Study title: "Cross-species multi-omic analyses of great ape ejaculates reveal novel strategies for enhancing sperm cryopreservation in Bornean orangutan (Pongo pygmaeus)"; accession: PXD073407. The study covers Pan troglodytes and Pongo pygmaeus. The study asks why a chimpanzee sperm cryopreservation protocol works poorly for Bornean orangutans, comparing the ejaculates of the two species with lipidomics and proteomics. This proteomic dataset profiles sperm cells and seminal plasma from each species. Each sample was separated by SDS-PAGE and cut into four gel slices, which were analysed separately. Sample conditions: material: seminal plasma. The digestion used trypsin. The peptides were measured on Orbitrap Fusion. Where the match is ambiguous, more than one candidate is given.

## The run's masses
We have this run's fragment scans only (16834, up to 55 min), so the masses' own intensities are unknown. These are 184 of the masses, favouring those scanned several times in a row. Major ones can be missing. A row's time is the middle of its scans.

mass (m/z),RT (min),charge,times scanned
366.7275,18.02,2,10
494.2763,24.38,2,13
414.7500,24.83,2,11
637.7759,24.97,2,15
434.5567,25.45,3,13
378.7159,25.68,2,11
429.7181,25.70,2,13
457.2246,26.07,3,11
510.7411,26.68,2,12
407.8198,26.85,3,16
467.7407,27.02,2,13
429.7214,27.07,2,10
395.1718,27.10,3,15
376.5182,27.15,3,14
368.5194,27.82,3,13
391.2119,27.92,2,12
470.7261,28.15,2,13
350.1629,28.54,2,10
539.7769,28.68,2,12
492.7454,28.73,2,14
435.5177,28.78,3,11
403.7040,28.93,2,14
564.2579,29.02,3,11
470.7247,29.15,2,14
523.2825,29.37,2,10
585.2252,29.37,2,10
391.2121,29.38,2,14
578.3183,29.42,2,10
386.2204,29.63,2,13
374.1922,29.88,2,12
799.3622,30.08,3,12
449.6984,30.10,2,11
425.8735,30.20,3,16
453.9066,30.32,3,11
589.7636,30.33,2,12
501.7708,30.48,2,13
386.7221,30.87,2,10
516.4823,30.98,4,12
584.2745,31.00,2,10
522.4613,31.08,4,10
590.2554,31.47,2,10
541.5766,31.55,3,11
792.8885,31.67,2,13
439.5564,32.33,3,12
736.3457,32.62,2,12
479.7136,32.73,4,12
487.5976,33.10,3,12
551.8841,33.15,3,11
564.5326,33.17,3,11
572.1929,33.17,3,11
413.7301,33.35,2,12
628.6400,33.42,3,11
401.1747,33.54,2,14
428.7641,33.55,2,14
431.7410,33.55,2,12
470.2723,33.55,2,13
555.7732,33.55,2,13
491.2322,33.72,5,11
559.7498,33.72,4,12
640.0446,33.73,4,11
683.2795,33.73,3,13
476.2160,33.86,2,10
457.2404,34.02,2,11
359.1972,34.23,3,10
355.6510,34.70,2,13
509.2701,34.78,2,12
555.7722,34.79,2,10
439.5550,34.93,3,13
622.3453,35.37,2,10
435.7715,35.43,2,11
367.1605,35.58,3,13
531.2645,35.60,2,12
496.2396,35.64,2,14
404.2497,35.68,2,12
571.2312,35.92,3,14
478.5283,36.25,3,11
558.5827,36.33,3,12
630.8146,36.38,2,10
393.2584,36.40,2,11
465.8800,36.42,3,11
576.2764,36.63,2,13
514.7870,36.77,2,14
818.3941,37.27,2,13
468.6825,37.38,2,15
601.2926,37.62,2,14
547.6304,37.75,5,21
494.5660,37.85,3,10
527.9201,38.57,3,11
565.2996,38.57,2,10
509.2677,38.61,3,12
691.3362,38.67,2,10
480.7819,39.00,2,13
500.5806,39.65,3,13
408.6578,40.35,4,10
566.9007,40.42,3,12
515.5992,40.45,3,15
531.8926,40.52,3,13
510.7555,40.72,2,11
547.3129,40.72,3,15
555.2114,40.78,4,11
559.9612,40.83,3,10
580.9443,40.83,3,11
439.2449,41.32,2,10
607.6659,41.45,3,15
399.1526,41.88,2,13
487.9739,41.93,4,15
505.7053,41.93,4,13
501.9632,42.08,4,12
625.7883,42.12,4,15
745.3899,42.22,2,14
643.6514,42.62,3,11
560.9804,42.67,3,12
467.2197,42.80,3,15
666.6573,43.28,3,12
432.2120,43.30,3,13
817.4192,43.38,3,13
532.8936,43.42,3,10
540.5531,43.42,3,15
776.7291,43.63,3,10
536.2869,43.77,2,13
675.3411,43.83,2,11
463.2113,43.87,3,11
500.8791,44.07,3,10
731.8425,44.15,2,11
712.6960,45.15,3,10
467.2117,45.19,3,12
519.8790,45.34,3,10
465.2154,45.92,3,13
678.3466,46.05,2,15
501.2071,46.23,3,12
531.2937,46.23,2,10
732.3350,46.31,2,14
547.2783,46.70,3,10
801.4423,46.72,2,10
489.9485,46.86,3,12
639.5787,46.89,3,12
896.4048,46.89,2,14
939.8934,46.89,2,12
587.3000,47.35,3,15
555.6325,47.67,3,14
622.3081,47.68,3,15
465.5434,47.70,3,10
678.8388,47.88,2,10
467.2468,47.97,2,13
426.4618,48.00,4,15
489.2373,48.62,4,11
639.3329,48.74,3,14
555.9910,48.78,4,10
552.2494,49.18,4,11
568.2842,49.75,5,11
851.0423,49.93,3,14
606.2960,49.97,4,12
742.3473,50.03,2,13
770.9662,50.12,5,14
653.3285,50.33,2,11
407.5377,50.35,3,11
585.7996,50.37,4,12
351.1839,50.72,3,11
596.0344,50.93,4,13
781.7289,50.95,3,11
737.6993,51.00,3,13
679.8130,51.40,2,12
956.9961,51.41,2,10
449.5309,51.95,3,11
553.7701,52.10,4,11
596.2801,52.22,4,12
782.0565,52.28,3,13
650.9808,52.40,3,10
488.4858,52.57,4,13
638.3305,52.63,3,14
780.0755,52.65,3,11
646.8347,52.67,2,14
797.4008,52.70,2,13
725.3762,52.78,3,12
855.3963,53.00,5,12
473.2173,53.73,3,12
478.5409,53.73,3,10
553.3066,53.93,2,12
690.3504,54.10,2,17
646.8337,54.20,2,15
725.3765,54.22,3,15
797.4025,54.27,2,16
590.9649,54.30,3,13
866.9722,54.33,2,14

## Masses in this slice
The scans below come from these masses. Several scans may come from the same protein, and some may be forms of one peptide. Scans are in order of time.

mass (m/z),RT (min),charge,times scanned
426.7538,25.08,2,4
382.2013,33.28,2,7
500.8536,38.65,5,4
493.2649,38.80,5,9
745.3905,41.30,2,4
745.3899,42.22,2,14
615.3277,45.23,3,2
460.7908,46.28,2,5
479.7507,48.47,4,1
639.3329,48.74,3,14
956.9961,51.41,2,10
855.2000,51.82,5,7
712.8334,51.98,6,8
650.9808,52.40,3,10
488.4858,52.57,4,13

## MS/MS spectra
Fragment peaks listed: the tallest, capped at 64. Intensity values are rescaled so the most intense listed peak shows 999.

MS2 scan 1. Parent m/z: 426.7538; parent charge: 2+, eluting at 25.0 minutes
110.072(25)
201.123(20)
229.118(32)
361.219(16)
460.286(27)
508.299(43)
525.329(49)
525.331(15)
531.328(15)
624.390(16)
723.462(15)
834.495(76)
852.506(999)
Explained peaks:
a2	201.12
b2	229.12
y4-NH3	508.30
y4	525.33
y5	624.39
y6	723.46
parent	852.51
Rank 1: EVVPRPR
How sure: highly likely

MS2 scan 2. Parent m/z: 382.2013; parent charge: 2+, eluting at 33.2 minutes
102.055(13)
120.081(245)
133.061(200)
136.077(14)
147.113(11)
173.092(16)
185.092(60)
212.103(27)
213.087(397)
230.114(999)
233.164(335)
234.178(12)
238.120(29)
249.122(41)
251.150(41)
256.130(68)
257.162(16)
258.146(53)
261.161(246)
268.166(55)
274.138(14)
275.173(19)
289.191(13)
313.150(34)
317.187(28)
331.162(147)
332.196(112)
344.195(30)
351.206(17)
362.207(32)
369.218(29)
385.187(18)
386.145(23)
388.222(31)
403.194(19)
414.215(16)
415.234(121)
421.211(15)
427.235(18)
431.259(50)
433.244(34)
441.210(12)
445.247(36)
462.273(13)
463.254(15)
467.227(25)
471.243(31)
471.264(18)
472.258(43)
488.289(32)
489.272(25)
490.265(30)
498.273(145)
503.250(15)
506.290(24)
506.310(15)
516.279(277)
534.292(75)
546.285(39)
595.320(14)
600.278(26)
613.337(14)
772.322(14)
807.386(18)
Explained peaks:
immonium F	120.08
y1	133.06
internal AT	173.09
y2-H2O	212.10
y2-NH3	213.09
y2	230.11
a2	233.16
internal ATT-H2O	256.13
b2	261.16
internal ATT	274.14
y3-H2O	313.15
y3	331.16
b3	332.20
b4-H2O	415.23
b4	433.24
y5	503.25
b5-H2O	516.28
b5	534.29
b6-H2O	613.34
Rank 1: FLATTPN
How sure: highly likely

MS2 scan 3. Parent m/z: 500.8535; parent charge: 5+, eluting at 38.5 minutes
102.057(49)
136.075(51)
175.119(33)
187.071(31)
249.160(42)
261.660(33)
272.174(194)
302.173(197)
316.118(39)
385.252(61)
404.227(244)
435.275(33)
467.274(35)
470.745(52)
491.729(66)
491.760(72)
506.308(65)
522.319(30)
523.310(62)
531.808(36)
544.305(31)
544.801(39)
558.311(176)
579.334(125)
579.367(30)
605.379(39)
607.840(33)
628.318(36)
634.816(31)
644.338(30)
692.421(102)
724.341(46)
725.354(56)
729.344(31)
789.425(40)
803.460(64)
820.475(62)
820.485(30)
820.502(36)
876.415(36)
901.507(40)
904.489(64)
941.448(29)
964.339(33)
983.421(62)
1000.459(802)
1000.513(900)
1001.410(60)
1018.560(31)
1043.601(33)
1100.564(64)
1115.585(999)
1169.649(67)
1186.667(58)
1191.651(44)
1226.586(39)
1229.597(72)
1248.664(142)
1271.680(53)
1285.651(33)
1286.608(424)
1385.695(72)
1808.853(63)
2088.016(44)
Explained peaks:
immonium E	102.06
immonium Y	136.08
y1	175.12
internal GE	187.07
y4++	261.66
y2	272.17
b7+++	302.17
y3	385.25
b6++	404.23
y4	522.32
y5	579.33
b10++	607.84
y11-H2O++	634.82
y6	692.42
b6-H2O	789.43
y7-NH3	803.46
y7	820.48
b7	904.49
y9	1100.56
b9	1115.59
y10	1229.60
b11	1271.68
y11	1286.61
y12	1385.70
b15	1808.85
Rank 1: HRPRPYPPNVGEEIQIGHIPR plus a calcium ion in place of two protons (+37.947 Da), site not determined
How sure: highly likely

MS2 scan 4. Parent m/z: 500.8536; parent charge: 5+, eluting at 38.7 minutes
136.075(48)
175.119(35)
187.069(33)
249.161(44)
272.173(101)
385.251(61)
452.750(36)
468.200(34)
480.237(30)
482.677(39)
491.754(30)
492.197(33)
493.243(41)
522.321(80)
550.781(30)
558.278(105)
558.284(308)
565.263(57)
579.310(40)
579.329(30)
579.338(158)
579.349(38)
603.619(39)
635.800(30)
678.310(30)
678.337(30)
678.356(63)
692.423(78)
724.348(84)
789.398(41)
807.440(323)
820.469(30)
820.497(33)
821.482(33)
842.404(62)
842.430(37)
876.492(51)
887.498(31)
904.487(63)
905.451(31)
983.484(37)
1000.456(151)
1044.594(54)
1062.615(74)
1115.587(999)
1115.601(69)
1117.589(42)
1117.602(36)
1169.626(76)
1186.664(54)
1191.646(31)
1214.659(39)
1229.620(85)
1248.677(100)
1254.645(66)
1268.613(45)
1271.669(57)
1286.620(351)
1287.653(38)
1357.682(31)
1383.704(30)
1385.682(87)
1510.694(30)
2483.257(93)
Same precursor as scan 3 and at about the same time. Shared peaks include that scan's y2, y3, y4, y5, y6, y7, y11 and y12.
Explained peaks:
immonium Y	136.08
y1	175.12
y2	272.17
y3	385.25
b7++	452.75
y4	522.32
y9++	550.78
y5	579.34
b15+++	603.62
y6	692.42
b6	807.44
y7	820.47
a7	876.49
b7	904.49
b9	1115.59
a10	1186.66
b10	1214.66
b11-NH3	1254.65
y11-H2O	1268.61
b11	1271.67
y11	1286.62
b12-NH3	1383.70
y12	1385.68
Rank 1: HRPRPYPPNVGEEIQIGHIPR, carrying a calcium ion in place of two protons (+37.947 Da) at an undetermined site
How sure: highly likely

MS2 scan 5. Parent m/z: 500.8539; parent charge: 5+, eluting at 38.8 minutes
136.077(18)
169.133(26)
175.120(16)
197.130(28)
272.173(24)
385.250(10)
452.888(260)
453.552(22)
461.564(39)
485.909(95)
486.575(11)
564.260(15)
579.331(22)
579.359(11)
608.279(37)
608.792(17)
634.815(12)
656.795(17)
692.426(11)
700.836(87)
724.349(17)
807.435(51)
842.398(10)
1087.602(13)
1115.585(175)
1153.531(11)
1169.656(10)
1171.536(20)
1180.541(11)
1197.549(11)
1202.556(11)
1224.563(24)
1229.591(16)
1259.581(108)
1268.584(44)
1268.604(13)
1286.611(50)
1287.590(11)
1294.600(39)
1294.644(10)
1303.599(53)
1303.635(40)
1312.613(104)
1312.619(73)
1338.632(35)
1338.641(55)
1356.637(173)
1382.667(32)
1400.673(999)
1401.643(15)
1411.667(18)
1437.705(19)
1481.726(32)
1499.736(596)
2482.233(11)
The same precursor as scan 4 and at about the same time. A modification may sit on another residue here, which would move the fragments between the two sites. Recurring here: scan 4's b6, b9, y1, y2, y3, y5, y6 and y11.
Explained peaks:
immonium Y	136.08
y1	175.12
y2	272.17
y3	385.25
y5	579.33
y11-H2O++	634.82
y6	692.43
b6	807.44
b9	1115.59
y10	1229.59
y11-H2O	1268.60
y11	1286.61
y13-H2O	1481.73
y13	1499.74
Rank 1: HRPRPYPPNVGEEIQIGHIPR and a calcium ion in place of two protons (+37.947 Da), position not fixed by the fragments
How sure: highly likely

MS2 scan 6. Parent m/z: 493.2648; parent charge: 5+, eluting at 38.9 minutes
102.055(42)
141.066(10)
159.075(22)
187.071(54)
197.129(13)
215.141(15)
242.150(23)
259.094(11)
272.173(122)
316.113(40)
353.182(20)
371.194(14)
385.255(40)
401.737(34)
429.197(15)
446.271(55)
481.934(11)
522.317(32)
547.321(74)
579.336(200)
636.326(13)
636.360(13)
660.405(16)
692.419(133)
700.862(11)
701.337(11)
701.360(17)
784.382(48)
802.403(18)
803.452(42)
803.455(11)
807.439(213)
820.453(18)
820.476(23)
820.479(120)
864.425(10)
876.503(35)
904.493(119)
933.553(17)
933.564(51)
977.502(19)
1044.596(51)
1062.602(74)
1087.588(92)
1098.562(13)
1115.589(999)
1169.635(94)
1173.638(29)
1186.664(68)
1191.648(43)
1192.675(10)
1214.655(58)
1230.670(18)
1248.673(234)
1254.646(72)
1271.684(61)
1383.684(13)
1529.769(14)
Against scan 3, the neutral mass is about 37.94 Da lighter. Recurring here: scan 3's b9, b11, y2, y3, y4, y5, y6 and y7. Shifted by that mass: scan 3's y9 to 1062.60, y10 to 1191.65, y11 to 1248.67.
Explained peaks:
immonium E	102.06
internal GE-CO	159.08
internal GE	187.07
internal IQ	242.15
internal EE	259.09
y2	272.17
internal GEE	316.11
internal EIQ-H2O	353.18
internal EIQ	371.19
y3	385.26
internal GEEI	429.20
y4	522.32
b4	547.32
y5	579.34
y6	692.42
b12++	700.86
b12++ isotope	701.36
y7-NH3	803.45
b6	807.44
y7	820.48
b7	904.49
y8	933.56
y9-H2O	1044.60
y9	1062.60
a9	1087.59
b9-NH3	1098.56
b9	1115.59
y10-H2O	1173.64
a10	1186.66
y10	1191.65
b10	1214.66
y11-H2O	1230.67
y11	1248.67
b11-NH3	1254.65
b11	1271.68
b12-NH3	1383.68
b13	1529.77
Rank 1: HRPRPYPPNVGEEIQIGHIPR
How sure: almost certain

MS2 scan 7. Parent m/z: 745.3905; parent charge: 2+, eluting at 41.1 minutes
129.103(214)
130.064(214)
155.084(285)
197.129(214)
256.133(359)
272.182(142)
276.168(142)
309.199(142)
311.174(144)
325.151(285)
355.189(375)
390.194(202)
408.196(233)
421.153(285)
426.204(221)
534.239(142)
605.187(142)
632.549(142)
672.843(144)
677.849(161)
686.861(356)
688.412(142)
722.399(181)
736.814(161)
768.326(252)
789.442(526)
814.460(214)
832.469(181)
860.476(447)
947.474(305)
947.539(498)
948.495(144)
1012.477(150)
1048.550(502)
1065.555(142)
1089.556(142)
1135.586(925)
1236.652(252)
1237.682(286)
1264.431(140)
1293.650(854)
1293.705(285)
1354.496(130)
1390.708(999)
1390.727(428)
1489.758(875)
Explained peaks:
b2	197.13
y2	276.17
b4	355.19
y14-H2O++	686.86
y6	688.41
y7	789.44
y8	860.48
y10	1048.55
y11	1135.59
y12	1236.65
y13	1293.65
y14	1390.71
Rank 1: VPGTSTSATLT(fo)GLTR
How sure: about even
Close rivals: VPGTSTSAT(fo)LTGLTR - about even; VPGTSTSATLTGLT(fo)R - less likely
Same sequence; the site is what is uncertain.

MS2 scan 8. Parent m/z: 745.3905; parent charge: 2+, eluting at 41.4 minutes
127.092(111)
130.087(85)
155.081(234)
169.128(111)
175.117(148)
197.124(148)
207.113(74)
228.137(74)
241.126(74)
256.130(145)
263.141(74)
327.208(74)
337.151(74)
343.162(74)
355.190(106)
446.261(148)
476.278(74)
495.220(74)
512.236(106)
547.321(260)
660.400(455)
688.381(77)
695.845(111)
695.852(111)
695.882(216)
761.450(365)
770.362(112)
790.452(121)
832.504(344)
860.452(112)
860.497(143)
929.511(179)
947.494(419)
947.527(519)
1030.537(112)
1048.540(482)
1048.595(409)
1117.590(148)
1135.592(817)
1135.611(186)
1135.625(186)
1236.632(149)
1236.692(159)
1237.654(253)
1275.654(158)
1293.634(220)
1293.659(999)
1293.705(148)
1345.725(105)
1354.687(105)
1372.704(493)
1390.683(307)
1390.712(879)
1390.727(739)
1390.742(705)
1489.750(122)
Explained peaks:
internal PG	155.08
y1	175.12
internal PGT	256.13
internal PGTS	343.16
y5	547.32
y6	660.40
y14++	695.85
y7	761.45
y8	832.50
y9-H2O	929.51
y9	947.53
y10-H2O	1030.54
y11-H2O	1117.59
y11	1135.59
y12	1236.63
y13-H2O	1275.65
y13	1293.66
y14-H2O	1372.70
y14	1390.71
Rank 1: VPGTSTS(fo)ATLTGLTR
How sure: highly likely

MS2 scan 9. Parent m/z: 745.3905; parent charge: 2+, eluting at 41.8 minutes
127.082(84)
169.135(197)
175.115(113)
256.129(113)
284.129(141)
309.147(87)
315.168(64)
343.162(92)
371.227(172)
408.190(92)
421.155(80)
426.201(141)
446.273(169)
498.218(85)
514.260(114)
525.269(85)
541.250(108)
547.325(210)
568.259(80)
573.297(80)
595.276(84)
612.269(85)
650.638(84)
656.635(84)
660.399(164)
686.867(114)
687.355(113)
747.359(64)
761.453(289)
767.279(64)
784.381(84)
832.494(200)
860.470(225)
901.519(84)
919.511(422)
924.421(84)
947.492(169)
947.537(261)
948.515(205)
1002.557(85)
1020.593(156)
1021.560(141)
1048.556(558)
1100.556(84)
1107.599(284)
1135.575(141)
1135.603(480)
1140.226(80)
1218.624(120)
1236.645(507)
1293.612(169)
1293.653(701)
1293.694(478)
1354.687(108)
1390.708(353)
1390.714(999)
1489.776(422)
The same precursor as scan 8 and at about the same time. A modification may sit on another residue here, which would move the fragments between the two sites. The peaks in common include that scan's y5, y6, y7, y8, y11, y12, y13 and y14.
Explained peaks:
a2	169.14
internal PGT	256.13
internal PGTS	343.16
y4	446.27
y5	547.33
y6	660.40
y14-H2O++	686.87
y14-NH3++	687.36
y7	761.45
y8	832.49
y9-H2O	901.52
y9	919.51
y10	1048.56
y11	1135.60
y12-H2O	1218.62
y12	1236.65
y13	1293.65
y14	1390.71
Rank 1: VPGTST(fo)SATLTGLTR
How sure: more likely than not
Close rivals: VPGTS(fo)TSATLTGLTR - less likely; VPGTSTS(fo)ATLTGLTR - less likely
Same sequence; the site is what is uncertain.

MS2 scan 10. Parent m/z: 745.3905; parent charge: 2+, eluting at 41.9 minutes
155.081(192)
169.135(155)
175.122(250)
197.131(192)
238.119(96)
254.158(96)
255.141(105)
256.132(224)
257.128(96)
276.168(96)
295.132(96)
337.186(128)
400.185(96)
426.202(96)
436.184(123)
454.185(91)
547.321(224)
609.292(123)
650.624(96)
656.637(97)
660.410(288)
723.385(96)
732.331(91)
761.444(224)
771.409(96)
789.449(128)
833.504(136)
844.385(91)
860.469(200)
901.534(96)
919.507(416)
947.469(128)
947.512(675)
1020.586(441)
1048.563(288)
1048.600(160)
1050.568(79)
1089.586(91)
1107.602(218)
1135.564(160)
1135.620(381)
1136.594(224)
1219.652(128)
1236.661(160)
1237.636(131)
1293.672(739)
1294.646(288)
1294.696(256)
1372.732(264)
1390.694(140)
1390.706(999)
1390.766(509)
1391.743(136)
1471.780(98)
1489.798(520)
The same precursor as scan 8. A modification may sit on another residue here, which would move the fragments between the two sites. Shared peaks include scan 8's y1, y5, y6, y9, y13 and y14.
Explained peaks:
internal PG	155.08
a2	169.14
y1	175.12
b2	197.13
internal PGT-H2O	238.12
internal PGT	256.13
y2	276.17
b4-H2O	337.19
y5	547.32
y6	660.41
y7	789.45
y8	860.47
y9	947.51
y10	1048.56
y12	1236.66
y13	1293.67
y14-H2O	1372.73
y14	1390.71
parent	1489.80
Rank 1: VPGTSTSAT(fo)LTGLTR
How sure: about even
Close rivals: VPGTSTS(fo)ATLTGLTR - less likely
Same sequence; the site is what is uncertain.

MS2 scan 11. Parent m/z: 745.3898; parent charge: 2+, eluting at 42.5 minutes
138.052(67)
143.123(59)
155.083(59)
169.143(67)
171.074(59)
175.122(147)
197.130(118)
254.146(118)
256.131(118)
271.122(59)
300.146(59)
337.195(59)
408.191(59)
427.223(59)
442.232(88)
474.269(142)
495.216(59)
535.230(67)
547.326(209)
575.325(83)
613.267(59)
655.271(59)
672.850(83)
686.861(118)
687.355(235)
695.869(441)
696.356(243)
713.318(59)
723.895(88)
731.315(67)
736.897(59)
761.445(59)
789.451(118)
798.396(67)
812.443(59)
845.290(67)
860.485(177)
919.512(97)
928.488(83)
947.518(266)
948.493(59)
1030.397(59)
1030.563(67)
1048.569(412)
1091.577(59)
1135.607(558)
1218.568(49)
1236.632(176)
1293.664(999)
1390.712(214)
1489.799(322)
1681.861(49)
The same precursor as scan 8. A modification may sit on another residue here, which would move the fragments between the two sites. Shared peaks include scan 8's y1, y9, y11, y12, y13 and y14.
Explained peaks:
internal PG	155.08
y1	175.12
b2	197.13
b3	254.15
internal PGT	256.13
b5	442.23
y4	474.27
y5	575.33
y14-H2O++	686.86
y14-NH3++	687.36
y14++	695.87
parent-NH3++	736.90
y7	789.45
y8	860.49
y9	947.52
y10-H2O	1030.56
y10	1048.57
y11	1135.61
y12	1236.63
y13	1293.66
y14	1390.71
parent	1489.80
Rank 1: VPGTSTSATLTGLT(fo)R
How sure: more likely than not
Close rivals: VPGTSTSAT(fo)LTGLTR - less likely
Same sequence; the site is what is uncertain.

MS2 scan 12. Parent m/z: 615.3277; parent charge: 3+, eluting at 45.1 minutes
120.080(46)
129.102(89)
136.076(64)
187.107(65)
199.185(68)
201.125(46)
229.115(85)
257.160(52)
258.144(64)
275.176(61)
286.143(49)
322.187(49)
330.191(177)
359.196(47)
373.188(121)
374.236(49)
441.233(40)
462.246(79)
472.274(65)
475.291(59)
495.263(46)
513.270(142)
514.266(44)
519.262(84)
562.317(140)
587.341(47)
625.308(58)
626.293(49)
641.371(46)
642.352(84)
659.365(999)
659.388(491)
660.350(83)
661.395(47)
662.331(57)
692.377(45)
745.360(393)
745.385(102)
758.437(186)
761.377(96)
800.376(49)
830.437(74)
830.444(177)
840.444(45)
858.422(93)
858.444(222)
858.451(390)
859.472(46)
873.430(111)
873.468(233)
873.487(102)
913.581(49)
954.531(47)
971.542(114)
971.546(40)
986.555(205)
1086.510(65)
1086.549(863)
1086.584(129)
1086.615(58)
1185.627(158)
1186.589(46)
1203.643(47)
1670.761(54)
Explained peaks:
y1-H2O	129.10
internal TV	201.13
y2-H2O	257.16
y2-NH3	258.14
y2	275.18
y6++	330.19
b7++	373.19
y3	374.24
b4	462.25
y4	475.29
internal PSTVQ	513.27
b5	519.26
y5	562.32
y6-H2O	641.37
y6-NH3	642.35
y6	659.37
b7	745.36
y7	758.44
b8-H2O	840.44
b8	858.44
y8	873.47
b9	971.54
y9	986.56
b10	1086.55
b11	1185.63
Rank 1: PNLHGPEILDVPSTVQK
How sure: almost certain

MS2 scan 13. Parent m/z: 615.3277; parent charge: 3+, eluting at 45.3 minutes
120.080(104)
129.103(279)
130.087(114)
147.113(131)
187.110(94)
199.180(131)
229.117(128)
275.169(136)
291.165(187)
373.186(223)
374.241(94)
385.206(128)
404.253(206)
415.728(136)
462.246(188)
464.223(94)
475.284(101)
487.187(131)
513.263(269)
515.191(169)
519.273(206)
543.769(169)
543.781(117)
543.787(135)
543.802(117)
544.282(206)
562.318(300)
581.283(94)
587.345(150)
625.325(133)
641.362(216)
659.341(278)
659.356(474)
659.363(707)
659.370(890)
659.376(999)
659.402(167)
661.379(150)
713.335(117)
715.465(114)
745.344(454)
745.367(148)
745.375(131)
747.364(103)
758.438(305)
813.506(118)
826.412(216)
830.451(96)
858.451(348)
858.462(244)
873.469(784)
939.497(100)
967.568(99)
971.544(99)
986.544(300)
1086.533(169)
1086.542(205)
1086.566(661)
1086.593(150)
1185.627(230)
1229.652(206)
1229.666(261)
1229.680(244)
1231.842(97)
The same precursor as scan 12 and at about the same time. The peaks in common include scan 12's y2, y3, y4, y5, y6, y7, y8 and y9.
Explained peaks:
y1-H2O	129.10
y1-NH3	130.09
y1	147.11
y2	275.17
b7++	373.19
y3	374.24
internal VPST	385.21
b4	462.25
y4	475.28
internal PSTVQ	513.26
b5	519.27
b10++	543.78
y5	562.32
y6-H2O	641.36
y6	659.37
b7	745.37
y7	758.44
a8	830.45
b8	858.45
y8	873.47
b9	971.54
y9	986.54
b10	1086.57
b11	1185.63
Rank 1: PNLHGPEILDVPSTVQK
How sure: almost certain

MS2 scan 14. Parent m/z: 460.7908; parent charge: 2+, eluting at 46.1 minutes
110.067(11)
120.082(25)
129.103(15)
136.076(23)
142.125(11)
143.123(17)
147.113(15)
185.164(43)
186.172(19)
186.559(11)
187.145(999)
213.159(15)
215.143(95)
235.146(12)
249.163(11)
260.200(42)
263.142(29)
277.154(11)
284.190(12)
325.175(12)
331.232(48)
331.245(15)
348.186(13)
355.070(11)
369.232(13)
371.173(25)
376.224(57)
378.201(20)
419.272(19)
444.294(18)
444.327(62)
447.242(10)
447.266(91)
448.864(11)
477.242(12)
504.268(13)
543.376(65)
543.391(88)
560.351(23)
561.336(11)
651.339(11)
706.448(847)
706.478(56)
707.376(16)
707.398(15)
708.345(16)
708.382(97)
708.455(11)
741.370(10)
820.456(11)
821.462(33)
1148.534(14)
Explained peaks:
y1-H2O	129.10
immonium Y	136.08
y1	147.11
internal VI-CO	185.16
a2	187.15
internal VI	213.16
b2	215.14
internal YV-CO	235.15
internal IY-CO	249.16
y2	260.20
internal YV	263.14
internal IY	277.15
y3	331.23
internal IYV	376.22
b3	378.20
y4	444.33
y5	543.39
y6	706.45
Rank 1: TIYVIALK
How sure: almost certain

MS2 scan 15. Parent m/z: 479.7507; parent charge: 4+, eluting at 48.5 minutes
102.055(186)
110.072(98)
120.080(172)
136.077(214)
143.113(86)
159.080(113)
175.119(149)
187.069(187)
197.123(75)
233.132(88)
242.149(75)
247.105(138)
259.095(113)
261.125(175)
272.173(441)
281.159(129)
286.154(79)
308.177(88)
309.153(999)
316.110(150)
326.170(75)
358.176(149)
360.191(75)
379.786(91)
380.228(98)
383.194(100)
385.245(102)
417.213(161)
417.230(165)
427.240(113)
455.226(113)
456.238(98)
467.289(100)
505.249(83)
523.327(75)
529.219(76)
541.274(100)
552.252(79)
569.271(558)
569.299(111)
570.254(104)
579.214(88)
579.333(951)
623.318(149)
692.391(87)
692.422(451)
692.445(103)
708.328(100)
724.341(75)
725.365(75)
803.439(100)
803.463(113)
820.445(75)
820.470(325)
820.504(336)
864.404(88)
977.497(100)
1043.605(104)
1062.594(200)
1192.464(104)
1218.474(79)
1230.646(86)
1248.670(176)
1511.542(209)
Compared with scan 6, the neutral mass is about 546.31 Da lighter. Recurring here: scan 6's y2, y5, y6, y7, y9 and y11. Moved by the same mass: that scan's b6 to 261.13 (b2 here), b7 to 358.18 (b3 here), b9 to 569.27 (b5 here), b11 to 725.37 (b7 here).
Explained peaks:
immonium E	102.06
immonium H	110.07
immonium Y	136.08
y1	175.12
internal GE	187.07
a2	233.13
internal IQ	242.15
b2	261.13
y2	272.17
internal PPN	309.15
b3	358.18
b4	455.23
y8++	467.29
a5	541.27
b5-NH3	552.25
b5	569.27
y5	579.33
y6	692.42
b7-NH3	708.33
b7	725.37
y7-NH3	803.46
y7	820.47
y9	1062.59
y11-H2O	1230.65
y11	1248.67
Rank 1: PYPPNVGEEIQIGHIPR
How sure: almost certain

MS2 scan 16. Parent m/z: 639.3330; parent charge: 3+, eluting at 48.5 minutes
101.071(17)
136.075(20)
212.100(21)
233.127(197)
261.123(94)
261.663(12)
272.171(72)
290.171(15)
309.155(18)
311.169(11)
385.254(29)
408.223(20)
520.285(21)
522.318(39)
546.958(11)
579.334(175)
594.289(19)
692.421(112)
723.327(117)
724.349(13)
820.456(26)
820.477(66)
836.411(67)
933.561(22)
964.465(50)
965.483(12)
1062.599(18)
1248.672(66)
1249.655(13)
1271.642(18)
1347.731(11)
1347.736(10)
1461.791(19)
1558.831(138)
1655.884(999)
Same neutral mass as scan 15, in a different charge state and at about the same time. The peaks in common include that scan's b2, y2, y5, y6, y7, y9 and y11.
Explained peaks:
immonium Q	101.07
immonium Y	136.08
a2	233.13
b2	261.12
y4++	261.66
y2	272.17
y5++	290.17
internal PPN	309.16
internal PNV	311.17
y3	385.25
internal PPNV	408.22
y14+++	520.29
y4	522.32
y5	579.33
internal PPNVGE	594.29
y6	692.42
y7	820.48
y8	933.56
y9	1062.60
y11	1248.67
y12	1347.74
y13	1461.79
y14	1558.83
y15	1655.88
Rank 1: PYPPNVGEEIQIGHIPR
How sure: almost certain

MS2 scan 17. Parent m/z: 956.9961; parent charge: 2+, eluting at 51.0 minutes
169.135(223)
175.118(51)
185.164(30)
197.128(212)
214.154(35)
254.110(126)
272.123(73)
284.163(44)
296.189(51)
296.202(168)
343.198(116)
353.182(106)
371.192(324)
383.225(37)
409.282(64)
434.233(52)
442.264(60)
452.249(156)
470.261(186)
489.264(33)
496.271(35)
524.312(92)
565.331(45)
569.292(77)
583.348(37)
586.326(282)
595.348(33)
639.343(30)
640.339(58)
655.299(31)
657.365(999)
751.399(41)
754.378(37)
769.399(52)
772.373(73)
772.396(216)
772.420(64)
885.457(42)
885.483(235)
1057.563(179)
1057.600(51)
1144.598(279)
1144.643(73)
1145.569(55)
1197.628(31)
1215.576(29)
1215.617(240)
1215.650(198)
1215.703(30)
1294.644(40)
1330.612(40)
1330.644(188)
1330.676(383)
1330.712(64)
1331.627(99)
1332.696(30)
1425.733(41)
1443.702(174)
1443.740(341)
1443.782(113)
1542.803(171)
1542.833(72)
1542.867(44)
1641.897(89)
Explained peaks:
internal PV-CO	169.14
y1	175.12
internal PV	197.13
b3-H2O	254.11
b3	272.12
a4	343.20
b4-H2O	353.18
b4	371.19
internal PVVI	409.28
a5	442.26
b5-H2O	452.25
b5	470.26
b6-H2O	565.33
b6	583.35
y5	586.33
internal PVVIDA	595.35
y6-NH3	640.34
y6	657.37
b8-H2O	751.40
y7-H2O	754.38
b8	769.40
y7	772.40
y8	885.48
y10	1057.56
y11	1144.60
y12-H2O	1197.63
y12	1215.62
y13	1330.68
y14-H2O	1425.73
y14	1443.74
y15	1542.80
y16	1641.90
Rank 1: SSPVVIDASTAIDAPSNLR
How sure: almost certain

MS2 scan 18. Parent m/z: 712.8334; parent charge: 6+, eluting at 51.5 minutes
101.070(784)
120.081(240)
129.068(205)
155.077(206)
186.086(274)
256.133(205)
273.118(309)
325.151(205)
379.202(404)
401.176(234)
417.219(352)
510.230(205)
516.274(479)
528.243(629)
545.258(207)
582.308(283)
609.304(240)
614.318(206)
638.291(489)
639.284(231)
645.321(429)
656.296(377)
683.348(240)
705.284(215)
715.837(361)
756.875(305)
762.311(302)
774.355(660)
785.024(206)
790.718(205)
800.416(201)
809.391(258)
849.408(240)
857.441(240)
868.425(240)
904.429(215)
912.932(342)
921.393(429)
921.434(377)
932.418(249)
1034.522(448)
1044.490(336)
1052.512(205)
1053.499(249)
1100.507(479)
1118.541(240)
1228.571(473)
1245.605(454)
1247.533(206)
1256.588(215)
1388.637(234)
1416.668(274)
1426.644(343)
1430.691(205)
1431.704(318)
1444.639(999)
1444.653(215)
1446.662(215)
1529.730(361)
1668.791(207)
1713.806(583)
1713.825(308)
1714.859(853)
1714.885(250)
Explained peaks:
immonium F	120.08
internal PGT	256.13
y3	379.20
y4	516.27
internal PGTSGQ	528.24
internal PFVTH	582.31
y5	645.32
b6	683.35
y6	774.36
y13-NH3++	809.39
y7	921.43
y8	1034.52
y22-H2O++	1228.57
a14	1416.67
b14-H2O	1426.64
b14	1444.65
b16-NH3	1668.79
Rank 1: TPFVTHPGYDTGNGIQLPGTSGQQPSVGQQM(cam)IFEEHGFR
How sure: less likely

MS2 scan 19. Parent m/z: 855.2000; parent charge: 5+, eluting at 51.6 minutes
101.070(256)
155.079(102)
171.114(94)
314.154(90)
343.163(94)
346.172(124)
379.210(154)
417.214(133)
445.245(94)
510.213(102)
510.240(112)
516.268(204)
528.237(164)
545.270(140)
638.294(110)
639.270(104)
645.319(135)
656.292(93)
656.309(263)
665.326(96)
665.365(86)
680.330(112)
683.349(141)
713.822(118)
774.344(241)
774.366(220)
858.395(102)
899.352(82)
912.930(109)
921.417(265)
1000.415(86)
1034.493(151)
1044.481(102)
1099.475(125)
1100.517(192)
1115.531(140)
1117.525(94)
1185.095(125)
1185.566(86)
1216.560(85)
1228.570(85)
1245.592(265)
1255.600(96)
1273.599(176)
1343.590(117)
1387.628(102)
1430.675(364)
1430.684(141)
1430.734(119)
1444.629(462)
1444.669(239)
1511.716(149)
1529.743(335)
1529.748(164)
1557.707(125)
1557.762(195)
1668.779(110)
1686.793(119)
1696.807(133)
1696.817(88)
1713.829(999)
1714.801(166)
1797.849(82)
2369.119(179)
Explained peaks: -
Rank 1: unassigned

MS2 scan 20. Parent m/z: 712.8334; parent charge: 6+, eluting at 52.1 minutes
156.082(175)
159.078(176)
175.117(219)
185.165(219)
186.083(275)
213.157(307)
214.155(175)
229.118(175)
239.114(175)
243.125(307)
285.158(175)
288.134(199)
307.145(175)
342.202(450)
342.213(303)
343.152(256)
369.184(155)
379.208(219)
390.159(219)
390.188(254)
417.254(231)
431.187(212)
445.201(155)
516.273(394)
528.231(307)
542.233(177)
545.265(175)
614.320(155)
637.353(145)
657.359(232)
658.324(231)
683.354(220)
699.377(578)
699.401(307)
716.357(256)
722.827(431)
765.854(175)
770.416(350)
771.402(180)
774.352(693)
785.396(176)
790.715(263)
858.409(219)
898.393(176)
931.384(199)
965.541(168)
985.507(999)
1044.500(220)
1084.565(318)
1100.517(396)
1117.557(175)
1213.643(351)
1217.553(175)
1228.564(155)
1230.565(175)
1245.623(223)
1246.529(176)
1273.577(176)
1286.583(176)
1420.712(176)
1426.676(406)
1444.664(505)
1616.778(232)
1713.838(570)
Explained peaks:
y1	175.12
y3	379.21
y4	516.27
b6	683.35
b14++	722.83
y6	774.35
y22-H2O++	1228.56
b12	1273.58
b14	1444.66
y13-H2O	1616.78
Rank 1: TPFVTHPGYDTGNGIQLPGTSGQQPSVGQQM(cam)IFEEHGFR
How sure: less likely

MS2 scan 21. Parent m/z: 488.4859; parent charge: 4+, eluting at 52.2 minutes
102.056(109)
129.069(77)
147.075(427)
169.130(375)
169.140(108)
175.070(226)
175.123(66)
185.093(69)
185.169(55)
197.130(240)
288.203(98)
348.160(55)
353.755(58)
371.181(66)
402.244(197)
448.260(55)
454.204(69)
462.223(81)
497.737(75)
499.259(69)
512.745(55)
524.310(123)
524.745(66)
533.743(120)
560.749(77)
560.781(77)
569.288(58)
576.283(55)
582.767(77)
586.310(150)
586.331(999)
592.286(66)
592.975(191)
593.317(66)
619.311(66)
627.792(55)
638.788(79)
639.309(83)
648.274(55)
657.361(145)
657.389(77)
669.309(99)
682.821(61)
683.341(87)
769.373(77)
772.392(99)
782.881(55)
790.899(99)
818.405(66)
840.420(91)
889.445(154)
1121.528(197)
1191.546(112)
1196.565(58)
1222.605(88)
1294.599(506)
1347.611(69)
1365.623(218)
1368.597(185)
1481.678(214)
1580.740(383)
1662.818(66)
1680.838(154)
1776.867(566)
Explained peaks: -
Rank 1: no peptide assigned

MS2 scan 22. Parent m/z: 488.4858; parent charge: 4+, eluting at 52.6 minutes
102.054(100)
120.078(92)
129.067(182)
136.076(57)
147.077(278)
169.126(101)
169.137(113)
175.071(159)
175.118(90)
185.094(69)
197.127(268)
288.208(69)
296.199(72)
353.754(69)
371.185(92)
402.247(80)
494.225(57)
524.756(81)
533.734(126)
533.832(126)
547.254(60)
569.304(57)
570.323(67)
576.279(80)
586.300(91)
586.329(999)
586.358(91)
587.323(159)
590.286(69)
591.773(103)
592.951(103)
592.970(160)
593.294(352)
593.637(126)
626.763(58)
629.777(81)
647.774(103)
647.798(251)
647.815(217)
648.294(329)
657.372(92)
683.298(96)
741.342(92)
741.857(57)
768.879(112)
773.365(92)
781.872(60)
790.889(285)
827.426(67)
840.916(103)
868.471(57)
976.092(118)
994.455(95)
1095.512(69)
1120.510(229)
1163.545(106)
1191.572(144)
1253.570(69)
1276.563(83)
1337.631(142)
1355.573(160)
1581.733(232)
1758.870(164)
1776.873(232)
Compared with scan 17, the neutral mass is about 37.94 Da heavier. Shared peaks include scan 17's y1, y5 and y6. Shifted by that mass: scan 17's y10 to 1095.51, y12 to 1253.57.
Explained peaks:
a2	147.08
b2	175.07
y1	175.12
y2	288.21
y3	402.25
y5-NH3	569.30
y5	586.33
y11++	591.77
y6	657.37
y14++	741.34
y15-H2O++	781.87
y15++	790.89
y9	994.46
y10	1095.51
y12	1253.57
b13-H2O	1276.56
y17-H2O	1758.87
y17	1776.87
Rank 1: SSPVVIDASTAIDAPSNLR, carrying a calcium ion in place of two protons (+37.947 Da) at an undetermined site
How sure: highly likely

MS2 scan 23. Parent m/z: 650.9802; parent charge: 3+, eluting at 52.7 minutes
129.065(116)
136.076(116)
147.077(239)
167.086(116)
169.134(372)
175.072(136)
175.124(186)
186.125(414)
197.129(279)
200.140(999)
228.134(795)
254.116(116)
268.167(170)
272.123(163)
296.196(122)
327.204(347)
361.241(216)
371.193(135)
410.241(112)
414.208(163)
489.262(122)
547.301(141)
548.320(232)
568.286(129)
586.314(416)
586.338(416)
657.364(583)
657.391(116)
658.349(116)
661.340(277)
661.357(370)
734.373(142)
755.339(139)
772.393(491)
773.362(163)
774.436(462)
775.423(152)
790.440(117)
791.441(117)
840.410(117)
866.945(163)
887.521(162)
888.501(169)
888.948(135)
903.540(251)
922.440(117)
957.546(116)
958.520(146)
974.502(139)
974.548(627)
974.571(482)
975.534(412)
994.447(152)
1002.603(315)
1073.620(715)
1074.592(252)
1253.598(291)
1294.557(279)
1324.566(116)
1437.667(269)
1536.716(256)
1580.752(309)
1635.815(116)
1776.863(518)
Explained peaks:
a2	147.08
b2	175.07
b3-H2O	254.12
b3	272.12
b4	371.19
y5	586.34
y6	657.36
y16++	840.41
y17++	888.95
y9	994.45
y12	1253.60
y15	1580.75
b18	1776.86
Rank 1: SSPVVIDASTAIDAPSNLR, carrying a calcium ion in place of two protons (+37.947 Da) at an undetermined site
How sure: about even

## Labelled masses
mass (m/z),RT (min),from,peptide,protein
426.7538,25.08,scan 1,EVVPRPR,FN1
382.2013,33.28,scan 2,FLATTPN,FN1
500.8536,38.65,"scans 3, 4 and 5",HRPRPYPPNVGEEIQIGHIPR with a calcium ion in place of two protons (+37.947 Da) (unlocalised),FN1
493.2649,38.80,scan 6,HRPRPYPPNVGEEIQIGHIPR,FN1
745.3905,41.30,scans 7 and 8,VPGTSTS(fo)ATLTGLTR,FN1
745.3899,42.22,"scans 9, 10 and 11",VPGTSTSATLTGLT(fo)R (site uncertain),FN1
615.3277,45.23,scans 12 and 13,PNLHGPEILDVPSTVQK,FN1
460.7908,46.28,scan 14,TIYVIALK,FN1
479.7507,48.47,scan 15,PYPPNVGEEIQIGHIPR,FN1
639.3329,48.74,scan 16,PYPPNVGEEIQIGHIPR,FN1
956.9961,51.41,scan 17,SSPVVIDASTAIDAPSNLR,FN1
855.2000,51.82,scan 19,unlabelled,-
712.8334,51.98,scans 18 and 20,TPFVTHPGYDTGNGIQLPGTSGQQPSVGQQM(cam)IFEEHGFR (only a guess),"FN1, if the peptide is right"
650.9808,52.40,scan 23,"SSPVVIDASTAIDAPSNLR, carrying a calcium ion in place of two protons (+37.947 Da) at an undetermined site (only a guess)","FN1, if the peptide is right"
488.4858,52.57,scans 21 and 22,"SSPVVIDASTAIDAPSNLR and a calcium ion in place of two protons (+37.947 Da), position not fixed by the fragments",FN1

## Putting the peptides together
- Scans 1, 2, 3, 4, 5, 6, 7, 8, 9, 10, 11, 12, 13, 14, 15, 16, 17 and 22: 8 peptides of Fibronectin (FN1, A0A6D2WFV4). These scans cover residues 1983-2008, 2037-2043, 2061-2068, 2094-2110, 2162-2182 and 2241-2255 of its 2477 residues. Scans 18, 20 and 23 may belong here too.